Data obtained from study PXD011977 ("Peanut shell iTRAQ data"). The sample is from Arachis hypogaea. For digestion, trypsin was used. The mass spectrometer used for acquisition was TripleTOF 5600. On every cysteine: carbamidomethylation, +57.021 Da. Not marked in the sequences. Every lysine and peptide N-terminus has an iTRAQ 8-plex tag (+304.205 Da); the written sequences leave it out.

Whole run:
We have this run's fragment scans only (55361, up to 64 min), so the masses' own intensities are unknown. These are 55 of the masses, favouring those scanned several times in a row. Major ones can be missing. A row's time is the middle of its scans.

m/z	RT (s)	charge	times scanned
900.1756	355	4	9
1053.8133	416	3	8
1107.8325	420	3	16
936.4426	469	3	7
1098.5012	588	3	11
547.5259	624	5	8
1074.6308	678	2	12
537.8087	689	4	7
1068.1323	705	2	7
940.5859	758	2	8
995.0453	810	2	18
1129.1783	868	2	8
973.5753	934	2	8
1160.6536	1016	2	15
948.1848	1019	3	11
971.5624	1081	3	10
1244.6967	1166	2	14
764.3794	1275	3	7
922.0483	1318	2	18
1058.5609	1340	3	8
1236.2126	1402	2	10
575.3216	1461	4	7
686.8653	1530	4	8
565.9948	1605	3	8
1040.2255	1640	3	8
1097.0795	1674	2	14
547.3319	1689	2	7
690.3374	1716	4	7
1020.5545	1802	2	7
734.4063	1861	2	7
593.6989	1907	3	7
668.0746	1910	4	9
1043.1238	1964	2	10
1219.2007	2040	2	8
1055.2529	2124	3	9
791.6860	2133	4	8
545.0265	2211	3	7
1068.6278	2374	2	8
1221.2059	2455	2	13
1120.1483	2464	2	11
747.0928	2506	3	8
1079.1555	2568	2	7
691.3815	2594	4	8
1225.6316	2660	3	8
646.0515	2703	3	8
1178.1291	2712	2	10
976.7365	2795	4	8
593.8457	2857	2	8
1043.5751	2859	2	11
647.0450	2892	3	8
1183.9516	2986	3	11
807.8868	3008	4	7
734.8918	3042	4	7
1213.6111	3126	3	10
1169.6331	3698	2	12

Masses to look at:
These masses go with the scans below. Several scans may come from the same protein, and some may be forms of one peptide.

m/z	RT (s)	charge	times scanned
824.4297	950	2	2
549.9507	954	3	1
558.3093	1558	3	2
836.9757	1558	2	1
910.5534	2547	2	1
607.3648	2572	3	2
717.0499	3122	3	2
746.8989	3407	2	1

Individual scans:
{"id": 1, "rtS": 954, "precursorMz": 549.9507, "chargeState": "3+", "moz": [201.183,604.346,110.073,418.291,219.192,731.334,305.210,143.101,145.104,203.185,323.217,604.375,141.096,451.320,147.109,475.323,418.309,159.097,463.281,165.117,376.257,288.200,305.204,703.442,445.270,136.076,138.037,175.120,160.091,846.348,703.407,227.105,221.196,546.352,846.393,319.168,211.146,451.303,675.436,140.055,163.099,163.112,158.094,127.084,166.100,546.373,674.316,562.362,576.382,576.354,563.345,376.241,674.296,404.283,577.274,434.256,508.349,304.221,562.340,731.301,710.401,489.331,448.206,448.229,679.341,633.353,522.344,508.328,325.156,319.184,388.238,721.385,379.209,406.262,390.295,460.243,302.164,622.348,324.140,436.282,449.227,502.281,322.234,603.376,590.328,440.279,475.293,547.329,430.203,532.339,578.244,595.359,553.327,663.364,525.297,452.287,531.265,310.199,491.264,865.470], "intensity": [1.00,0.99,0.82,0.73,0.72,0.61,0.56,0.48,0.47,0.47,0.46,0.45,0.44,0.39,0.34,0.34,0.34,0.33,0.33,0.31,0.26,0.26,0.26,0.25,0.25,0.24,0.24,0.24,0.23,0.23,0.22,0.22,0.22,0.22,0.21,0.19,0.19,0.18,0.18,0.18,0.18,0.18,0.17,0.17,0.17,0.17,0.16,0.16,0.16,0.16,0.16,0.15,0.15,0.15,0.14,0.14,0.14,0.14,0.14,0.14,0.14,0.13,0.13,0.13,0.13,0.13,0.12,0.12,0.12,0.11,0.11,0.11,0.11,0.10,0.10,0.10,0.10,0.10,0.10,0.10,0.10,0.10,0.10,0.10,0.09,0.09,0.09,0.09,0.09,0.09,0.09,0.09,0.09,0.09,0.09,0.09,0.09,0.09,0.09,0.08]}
Identified fragments: 175.120 y1 | 319.168 y3 | 160.091 y3++ | 674.316 y6 | 731.334 y7 | 846.348 y8 | 418.291 b1 | 475.323 b2 | 604.375 b3 | 703.442 b4 | 158.094 y1-NH3 | 430.203 y4-H2O | 390.295 a1 | 675.436 a4
Proposed peptide: IGEVVDGPEESGR
P(correct): 99%

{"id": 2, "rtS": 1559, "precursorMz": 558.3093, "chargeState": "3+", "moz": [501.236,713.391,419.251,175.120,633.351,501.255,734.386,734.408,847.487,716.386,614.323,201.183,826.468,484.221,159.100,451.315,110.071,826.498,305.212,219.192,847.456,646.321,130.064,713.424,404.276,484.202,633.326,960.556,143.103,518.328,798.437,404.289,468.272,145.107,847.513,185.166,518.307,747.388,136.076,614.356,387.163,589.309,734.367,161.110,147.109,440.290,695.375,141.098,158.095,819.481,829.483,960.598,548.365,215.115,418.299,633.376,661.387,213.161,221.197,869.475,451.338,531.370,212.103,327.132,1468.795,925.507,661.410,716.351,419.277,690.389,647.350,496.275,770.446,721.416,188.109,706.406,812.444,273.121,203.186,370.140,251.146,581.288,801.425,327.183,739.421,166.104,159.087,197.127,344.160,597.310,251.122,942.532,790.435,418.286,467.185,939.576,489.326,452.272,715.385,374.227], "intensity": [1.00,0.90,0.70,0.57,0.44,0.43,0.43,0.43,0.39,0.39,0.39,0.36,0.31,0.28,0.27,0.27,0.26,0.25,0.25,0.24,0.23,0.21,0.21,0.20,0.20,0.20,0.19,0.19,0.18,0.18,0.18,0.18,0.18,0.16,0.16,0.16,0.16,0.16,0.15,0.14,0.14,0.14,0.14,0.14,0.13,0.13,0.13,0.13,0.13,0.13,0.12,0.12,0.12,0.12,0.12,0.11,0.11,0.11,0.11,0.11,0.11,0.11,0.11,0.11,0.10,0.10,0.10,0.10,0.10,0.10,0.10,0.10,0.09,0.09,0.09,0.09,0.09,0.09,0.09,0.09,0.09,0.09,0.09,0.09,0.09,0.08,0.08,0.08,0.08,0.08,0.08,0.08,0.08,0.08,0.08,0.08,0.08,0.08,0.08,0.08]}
Identified fragments: 175.120 y1 | 501.236 y4 | 251.122 y4++ | 614.323 y5 | 713.391 y6 | 826.468 y7 | 939.576 y8 | 419.251 b1 | 518.328 b2 | 633.351 b3 | 734.408 b4 | 847.487 b5 | 960.556 b6 | 158.095 y1-NH3 | 273.121 y2-NH3 | 387.163 y3-NH3 | 484.221 y4-NH3 | 597.310 y5-NH3 | 695.375 y6-H2O | 716.386 b4-H2O | 829.483 b5-H2O | 819.481 a5 | 305.212 intact tag
Proposed peptide: NVDTLIVIPNDR
P(correct): 99%

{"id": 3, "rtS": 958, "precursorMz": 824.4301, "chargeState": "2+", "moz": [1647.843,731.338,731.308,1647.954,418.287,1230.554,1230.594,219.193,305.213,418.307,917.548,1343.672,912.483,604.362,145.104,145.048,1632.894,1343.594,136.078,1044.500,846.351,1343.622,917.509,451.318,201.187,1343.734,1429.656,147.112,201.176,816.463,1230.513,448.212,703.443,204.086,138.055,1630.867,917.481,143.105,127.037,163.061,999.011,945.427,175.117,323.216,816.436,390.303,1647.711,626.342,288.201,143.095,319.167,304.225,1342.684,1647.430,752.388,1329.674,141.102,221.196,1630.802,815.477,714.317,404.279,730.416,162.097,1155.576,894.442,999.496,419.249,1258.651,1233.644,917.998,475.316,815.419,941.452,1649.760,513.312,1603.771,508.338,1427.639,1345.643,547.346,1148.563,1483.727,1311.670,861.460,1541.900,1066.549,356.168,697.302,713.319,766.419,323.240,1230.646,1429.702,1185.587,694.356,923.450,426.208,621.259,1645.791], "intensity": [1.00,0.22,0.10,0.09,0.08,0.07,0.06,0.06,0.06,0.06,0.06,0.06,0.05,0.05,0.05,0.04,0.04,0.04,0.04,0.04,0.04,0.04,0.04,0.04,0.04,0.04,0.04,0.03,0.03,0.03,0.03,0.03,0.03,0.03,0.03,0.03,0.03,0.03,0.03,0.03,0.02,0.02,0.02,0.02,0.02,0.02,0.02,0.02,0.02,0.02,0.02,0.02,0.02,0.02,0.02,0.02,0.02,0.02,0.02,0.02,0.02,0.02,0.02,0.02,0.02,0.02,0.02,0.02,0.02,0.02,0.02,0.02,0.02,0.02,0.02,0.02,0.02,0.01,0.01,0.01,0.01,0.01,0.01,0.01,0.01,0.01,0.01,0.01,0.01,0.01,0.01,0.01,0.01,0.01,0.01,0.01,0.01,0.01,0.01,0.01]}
Same neutral mass as scan 1, at another charge and at about the same time. Shared peaks include that scan's b2, b3, b4, y1, y3, y7 and y8.
Identified fragments: 175.117 y1 | 319.167 y3 | 448.212 y4 | 731.338 y7 | 846.351 y8 | 945.427 y9 | 1044.500 y10 | 1230.554 y12 | 475.316 b2 | 604.362 b3 | 703.443 b4 | 917.509 b6 | 1329.674 b10 | 713.319 y7-H2O | 714.317 y7-NH3 | 1311.670 b10-H2O | 390.303 a1 | 815.419 prec-H2O++ | 1647.843 prec | 305.213 intact tag
Proposed peptide: IGEVVDGPEESGR
P(correct): 99%

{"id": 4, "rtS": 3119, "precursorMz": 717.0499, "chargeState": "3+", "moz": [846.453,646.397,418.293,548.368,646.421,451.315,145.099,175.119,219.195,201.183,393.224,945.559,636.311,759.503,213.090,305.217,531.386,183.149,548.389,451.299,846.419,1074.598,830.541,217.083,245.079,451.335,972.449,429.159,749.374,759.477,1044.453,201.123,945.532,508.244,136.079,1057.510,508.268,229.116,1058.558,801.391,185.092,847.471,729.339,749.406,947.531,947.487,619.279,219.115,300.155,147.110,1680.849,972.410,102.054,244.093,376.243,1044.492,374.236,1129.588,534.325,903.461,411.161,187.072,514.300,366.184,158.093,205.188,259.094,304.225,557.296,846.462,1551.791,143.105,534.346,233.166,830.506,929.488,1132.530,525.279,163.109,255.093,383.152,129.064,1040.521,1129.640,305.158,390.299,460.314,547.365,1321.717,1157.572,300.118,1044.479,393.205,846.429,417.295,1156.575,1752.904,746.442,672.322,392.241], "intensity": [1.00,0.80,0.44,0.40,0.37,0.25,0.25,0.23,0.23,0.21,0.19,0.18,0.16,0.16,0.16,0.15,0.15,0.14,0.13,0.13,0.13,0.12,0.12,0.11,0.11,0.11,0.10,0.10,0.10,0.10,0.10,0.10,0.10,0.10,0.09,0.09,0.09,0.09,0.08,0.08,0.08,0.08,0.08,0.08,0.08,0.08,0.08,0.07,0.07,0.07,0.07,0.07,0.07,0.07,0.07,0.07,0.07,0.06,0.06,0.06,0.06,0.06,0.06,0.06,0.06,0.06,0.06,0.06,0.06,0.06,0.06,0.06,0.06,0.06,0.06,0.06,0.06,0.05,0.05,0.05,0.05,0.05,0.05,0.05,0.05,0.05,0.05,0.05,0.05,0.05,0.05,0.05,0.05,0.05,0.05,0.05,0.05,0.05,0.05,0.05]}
Identified fragments: 175.119 y1 | 393.224 y3 | 508.244 y4 | 636.311 y5 | 749.406 y6 | 846.453 y7 | 947.487 y8 | 418.293 b1 | 531.386 b2 | 646.397 b3 | 759.503 b4 | 830.541 b5 | 945.559 b6 | 1074.598 b7 | 158.093 y1-NH3 | 305.158 y2-NH3 | 619.279 y5-NH3 | 929.488 y8-H2O | 801.391 y14-NH3++ | 390.299 a1 | 300.155 internal-DIA | 102.054 Imm-E
Proposed peptide: LLDIADEQTPLQDAFR
P(correct): 99%

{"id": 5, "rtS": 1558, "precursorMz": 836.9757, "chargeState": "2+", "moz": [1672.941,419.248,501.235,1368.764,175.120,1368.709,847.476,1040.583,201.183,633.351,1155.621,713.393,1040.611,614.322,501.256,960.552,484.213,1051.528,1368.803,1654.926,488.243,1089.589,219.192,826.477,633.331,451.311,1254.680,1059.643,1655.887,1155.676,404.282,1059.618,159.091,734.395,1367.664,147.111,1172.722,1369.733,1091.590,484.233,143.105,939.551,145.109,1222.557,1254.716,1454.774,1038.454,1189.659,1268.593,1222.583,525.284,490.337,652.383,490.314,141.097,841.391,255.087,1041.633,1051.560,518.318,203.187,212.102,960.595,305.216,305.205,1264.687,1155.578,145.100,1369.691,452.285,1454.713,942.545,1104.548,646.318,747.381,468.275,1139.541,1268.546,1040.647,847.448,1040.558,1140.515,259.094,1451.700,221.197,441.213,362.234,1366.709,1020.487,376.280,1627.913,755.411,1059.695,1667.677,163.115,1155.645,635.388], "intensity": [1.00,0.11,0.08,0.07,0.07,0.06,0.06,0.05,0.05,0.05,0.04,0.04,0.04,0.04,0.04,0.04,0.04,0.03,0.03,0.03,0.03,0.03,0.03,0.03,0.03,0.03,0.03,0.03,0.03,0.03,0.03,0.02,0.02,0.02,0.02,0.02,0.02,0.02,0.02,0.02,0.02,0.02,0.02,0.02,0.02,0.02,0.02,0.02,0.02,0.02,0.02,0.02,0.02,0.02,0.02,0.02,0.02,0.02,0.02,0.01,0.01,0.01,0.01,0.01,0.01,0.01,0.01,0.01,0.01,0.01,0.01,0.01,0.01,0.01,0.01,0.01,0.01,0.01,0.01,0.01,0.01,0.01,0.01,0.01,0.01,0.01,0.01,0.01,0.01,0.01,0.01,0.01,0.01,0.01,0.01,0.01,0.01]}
The same neutral mass as scan 2, in a different charge state and at about the same time. Recurring here: that scan's b4, b5, b6, y1, y4, y5, y6 and y7.
Identified fragments: 175.120 y1 | 501.235 y4 | 614.322 y5 | 713.393 y6 | 826.477 y7 | 939.551 y8 | 1040.611 y9 | 1155.645 y10 | 1254.716 y11 | 419.248 b1 | 518.318 b2 | 633.351 b3 | 734.395 b4 | 847.476 b5 | 960.552 b6 | 1059.643 b7 | 1172.722 b8 | 484.213 y4-NH3 | 942.545 b6-H2O | 1041.633 b7-H2O | 1155.676 b8-NH3 | 490.337 a2 | 1672.941 prec
Proposed peptide: NVDTLIVIPNDR
P(correct): 99%

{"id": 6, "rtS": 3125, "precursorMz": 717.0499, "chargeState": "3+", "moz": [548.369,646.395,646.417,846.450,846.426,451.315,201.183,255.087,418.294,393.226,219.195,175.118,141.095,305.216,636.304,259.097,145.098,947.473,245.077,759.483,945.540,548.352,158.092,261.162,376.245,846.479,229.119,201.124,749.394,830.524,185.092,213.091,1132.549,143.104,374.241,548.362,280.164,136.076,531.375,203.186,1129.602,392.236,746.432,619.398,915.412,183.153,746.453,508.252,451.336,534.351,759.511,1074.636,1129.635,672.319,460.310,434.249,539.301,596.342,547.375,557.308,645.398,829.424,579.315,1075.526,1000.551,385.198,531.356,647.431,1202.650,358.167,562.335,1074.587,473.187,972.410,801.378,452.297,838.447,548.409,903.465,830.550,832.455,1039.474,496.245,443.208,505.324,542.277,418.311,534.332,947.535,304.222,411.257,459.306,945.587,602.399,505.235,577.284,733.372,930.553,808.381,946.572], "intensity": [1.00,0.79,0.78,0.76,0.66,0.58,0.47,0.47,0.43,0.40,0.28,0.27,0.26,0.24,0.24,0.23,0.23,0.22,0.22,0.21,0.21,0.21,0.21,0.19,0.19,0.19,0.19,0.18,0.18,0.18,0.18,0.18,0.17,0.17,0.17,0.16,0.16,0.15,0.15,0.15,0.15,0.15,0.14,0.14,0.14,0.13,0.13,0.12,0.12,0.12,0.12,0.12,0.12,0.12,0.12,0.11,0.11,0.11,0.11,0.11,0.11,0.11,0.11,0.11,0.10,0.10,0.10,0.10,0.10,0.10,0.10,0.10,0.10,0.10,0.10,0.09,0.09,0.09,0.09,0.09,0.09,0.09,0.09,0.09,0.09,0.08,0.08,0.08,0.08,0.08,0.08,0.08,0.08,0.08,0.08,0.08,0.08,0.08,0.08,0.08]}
Same precursor as scan 4 and at about the same time. Recurring here: that scan's b7, y1, y3, y4, y5, y6, y7 and y8.
Identified fragments: 175.118 y1 | 393.226 y3 | 508.252 y4 | 636.304 y5 | 749.394 y6 | 846.450 y7 | 947.473 y8 | 1075.526 y9 | 418.294 b1 | 531.375 b2 | 646.417 b3 | 759.483 b4 | 830.524 b5 | 945.540 b6 | 1074.587 b7 | 1202.650 b8 | 158.092 y1-NH3 | 829.424 y7-NH3 | 801.378 y14-NH3++
Proposed peptide: LLDIADEQTPLQDAFR
P(correct): 99%

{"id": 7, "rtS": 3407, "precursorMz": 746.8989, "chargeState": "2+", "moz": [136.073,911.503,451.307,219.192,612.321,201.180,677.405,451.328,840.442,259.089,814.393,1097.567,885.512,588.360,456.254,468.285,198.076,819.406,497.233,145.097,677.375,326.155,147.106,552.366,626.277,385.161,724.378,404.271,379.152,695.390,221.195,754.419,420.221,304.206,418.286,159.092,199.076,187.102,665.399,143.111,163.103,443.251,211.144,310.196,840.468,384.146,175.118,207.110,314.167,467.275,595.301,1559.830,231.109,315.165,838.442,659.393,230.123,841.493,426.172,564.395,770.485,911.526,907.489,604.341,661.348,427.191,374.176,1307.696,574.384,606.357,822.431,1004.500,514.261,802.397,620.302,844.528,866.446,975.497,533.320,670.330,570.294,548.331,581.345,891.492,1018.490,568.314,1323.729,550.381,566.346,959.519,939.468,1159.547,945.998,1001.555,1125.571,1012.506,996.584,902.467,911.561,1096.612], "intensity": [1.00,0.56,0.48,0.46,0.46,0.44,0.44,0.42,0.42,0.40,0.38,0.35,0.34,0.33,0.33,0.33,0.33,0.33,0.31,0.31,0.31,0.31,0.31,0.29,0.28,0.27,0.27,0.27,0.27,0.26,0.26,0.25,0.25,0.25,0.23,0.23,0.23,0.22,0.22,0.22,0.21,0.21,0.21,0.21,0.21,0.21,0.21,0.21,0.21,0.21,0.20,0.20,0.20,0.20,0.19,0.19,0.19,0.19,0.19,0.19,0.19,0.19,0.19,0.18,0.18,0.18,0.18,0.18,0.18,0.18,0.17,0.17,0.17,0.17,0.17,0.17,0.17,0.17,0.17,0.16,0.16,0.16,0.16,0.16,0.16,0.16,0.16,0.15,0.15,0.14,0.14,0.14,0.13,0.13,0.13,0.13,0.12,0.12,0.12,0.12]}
Identified fragments: nothing assigned
Proposed peptide: unknown

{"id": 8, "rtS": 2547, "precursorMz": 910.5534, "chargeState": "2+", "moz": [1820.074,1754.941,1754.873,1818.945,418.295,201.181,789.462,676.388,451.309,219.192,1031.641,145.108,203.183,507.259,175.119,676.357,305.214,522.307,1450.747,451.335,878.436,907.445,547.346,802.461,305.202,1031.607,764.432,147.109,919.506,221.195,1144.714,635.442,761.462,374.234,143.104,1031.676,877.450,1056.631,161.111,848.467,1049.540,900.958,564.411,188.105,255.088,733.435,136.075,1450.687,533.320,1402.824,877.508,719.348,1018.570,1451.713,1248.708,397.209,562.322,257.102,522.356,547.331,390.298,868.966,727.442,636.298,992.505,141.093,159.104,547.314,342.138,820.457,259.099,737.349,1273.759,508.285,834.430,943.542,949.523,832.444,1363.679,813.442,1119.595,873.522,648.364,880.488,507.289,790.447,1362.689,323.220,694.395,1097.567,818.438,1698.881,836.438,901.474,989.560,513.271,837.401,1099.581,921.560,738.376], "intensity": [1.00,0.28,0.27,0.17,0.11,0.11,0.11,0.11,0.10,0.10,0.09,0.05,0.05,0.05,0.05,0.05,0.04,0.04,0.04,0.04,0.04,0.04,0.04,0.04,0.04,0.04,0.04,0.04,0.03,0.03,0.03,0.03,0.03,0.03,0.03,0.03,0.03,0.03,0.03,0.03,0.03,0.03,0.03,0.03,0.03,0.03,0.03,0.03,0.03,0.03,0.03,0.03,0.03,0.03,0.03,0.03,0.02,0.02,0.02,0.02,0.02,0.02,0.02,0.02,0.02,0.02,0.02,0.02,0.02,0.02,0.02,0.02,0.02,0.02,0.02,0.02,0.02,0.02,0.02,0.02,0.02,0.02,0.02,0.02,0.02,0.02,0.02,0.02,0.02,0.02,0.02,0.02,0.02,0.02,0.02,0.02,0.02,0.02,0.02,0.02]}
Identified fragments: 564.411 y2 | 635.442 y3 | 1031.641 y7 | 1144.714 y8 | 1273.759 y9 | 1402.824 y10 | 418.295 b1 | 547.346 b2 | 676.388 b3 | 789.462 b4 | 943.542 b6 | 1056.631 b7 | 390.298 a1 | 305.214 intact tag
Proposed peptide: LEELPGLEALK
P(correct): 90%

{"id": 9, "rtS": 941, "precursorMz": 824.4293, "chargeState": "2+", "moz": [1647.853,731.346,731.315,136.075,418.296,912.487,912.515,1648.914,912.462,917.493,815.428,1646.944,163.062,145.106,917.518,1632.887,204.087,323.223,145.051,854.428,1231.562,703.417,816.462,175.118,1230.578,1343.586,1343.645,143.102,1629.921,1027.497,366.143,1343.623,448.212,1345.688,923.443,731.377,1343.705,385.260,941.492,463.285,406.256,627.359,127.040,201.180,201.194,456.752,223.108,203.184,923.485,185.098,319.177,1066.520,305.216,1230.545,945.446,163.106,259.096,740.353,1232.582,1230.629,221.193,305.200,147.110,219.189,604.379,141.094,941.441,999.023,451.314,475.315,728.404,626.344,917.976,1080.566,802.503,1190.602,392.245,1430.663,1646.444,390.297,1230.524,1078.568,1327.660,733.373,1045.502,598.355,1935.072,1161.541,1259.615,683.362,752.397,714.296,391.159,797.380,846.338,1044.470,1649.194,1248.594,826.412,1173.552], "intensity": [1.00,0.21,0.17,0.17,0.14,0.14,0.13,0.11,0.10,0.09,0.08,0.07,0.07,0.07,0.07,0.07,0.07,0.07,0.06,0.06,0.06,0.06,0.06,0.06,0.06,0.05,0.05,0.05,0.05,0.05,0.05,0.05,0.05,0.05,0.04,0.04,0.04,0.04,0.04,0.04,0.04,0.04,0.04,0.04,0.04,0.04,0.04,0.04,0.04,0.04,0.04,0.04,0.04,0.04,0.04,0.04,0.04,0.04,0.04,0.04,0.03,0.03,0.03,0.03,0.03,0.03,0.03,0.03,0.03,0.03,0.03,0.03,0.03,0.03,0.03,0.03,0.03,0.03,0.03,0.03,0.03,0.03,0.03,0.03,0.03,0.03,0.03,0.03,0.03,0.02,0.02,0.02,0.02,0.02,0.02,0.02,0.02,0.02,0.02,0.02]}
The same precursor as scan 3 and at about the same time. Shared peaks include scan 3's b2, b6, y1, y4, y7 and y12.
Identified fragments: 175.118 y1 | 319.177 y3 | 448.212 y4 | 731.346 y7 | 1173.552 y11 | 1230.545 y12 | 418.296 b1 | 475.315 b2 | 703.417 b4 | 802.503 b5 | 917.518 b6 | 714.296 y7-NH3 | 390.297 a1 | 815.428 prec-H2O++ | 1647.853 prec
Proposed peptide: IGEVVDGPEESGR
P(correct): 99%

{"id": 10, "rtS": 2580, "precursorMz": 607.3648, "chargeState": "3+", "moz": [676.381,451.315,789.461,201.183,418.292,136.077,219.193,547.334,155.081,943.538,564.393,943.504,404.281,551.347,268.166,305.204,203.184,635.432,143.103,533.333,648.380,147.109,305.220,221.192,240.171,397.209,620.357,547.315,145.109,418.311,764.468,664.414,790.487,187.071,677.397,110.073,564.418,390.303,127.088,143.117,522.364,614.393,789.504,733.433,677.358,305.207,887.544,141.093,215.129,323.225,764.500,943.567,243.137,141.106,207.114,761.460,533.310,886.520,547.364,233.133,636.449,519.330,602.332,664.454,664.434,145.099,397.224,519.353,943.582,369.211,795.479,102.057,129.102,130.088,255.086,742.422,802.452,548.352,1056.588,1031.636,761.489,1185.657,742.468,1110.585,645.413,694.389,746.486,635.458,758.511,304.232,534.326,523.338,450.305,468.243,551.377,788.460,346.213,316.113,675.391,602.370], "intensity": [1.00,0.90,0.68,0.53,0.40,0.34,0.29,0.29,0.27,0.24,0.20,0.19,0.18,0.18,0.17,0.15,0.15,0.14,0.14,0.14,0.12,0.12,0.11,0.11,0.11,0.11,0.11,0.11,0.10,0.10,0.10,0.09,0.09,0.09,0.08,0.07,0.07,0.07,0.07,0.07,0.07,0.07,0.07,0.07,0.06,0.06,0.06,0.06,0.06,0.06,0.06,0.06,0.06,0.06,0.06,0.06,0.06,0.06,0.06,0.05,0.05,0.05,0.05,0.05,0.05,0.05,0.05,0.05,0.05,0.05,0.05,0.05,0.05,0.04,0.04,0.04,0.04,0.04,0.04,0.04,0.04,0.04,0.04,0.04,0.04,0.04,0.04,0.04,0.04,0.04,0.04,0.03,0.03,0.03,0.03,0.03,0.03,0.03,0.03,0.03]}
The same neutral mass as scan 8, at another charge. The peaks in common include scan 8's b1, b2, b3, b4, b6, y3 and y7.
Identified fragments: 451.315 y1 | 564.393 y2 | 635.432 y3 | 764.468 y4 | 1031.636 y7 | 418.292 b1 | 547.334 b2 | 676.381 b3 | 789.461 b4 | 886.520 b5 | 943.538 b6 | 1185.657 b8 | 547.364 y2-NH3 | 746.486 y4-H2O | 390.303 a1 | 519.353 a2 | 648.380 a3 | 268.166 internal-LPG | 468.243 internal-PGLEA
Proposed peptide: LEELPGLEALK
P(correct): 99%

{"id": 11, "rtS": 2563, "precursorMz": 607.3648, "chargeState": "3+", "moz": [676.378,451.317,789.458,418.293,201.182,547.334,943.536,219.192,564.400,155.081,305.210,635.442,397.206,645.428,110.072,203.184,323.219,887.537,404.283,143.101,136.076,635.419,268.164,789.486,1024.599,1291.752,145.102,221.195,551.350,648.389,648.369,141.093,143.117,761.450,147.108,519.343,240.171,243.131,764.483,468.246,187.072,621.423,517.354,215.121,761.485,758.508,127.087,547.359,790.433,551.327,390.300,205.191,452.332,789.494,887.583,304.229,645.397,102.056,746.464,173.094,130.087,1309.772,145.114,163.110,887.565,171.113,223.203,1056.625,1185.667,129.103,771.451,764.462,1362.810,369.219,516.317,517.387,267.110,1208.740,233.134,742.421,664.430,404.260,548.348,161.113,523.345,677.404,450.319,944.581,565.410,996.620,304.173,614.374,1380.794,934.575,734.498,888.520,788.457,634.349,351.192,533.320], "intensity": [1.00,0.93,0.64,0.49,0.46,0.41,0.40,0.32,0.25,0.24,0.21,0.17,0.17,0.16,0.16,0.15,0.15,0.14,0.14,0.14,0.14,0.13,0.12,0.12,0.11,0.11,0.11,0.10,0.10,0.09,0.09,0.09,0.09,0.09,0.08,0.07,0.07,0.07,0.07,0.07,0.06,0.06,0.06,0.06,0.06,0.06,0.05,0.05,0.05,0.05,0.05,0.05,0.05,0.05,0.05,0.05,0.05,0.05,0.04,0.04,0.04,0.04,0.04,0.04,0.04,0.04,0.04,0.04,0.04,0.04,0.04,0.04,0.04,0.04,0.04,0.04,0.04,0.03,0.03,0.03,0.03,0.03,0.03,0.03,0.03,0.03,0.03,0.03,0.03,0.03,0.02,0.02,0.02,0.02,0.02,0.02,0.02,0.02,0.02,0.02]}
The same precursor as scan 10 and at about the same time. Recurring here: scan 10's b3, b4, b6, b8, y1, y2, y3 and y4.
Identified fragments: 451.317 y1 | 564.400 y2 | 635.442 y3 | 764.483 y4 | 934.575 y6 | 516.317 y7++ | 418.293 b1 | 547.334 b2 | 676.378 b3 | 789.458 b4 | 943.536 b6 | 1056.625 b7 | 1185.667 b8 | 746.464 y4-H2O | 771.451 b4-H2O | 390.300 a1 | 519.343 a2 | 648.389 a3 | 127.087 internal-PG-CO | 143.117 internal-GL-CO | 155.081 internal-PG | 171.113 internal-GL | 243.131 internal-EL | 268.164 internal-LPG | 397.206 internal-ELPG | 468.246 internal-PGLEA | 102.056 Imm-E | 305.210 intact tag
Proposed peptide: LEELPGLEALK
P(correct): 99%

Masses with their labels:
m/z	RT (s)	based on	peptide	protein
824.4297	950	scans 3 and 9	IGEVVDGPEESGR	Phospholipase A-2-activating protein (A0A445A8S8)
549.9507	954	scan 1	IGEVVDGPEESGR	Phospholipase A-2-activating protein (A0A445A8S8)
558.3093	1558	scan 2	NVDTLIVIPNDR	Uncharacterized protein (A0A445EWS6)
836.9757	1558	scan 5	NVDTLIVIPNDR	Uncharacterized protein (A0A445EWS6)
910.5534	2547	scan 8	LEELPGLEALK	Phospholipase A-2-activating protein (A0A445A8S8)
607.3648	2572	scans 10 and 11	LEELPGLEALK	Phospholipase A-2-activating protein (A0A445A8S8)
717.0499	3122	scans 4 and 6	LLDIADEQTPLQDAFR	Uncharacterized protein (A0A445EWS6)
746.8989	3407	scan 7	unknown	-

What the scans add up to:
- Scans 1, 3, 8, 9, 10 and 11: 2 peptides of Phospholipase A-2-activating protein (Ahy_B03g068150, A0A445A8S8). These scans cover residues 386-396 and 429-441 of its 846 residues.
- Scans 2, 4, 5 and 6: 2 peptides of Uncharacterized protein (Ahy_A01g004675, A0A445EWS6). These scans cover residues 208-235 of its 420 residues.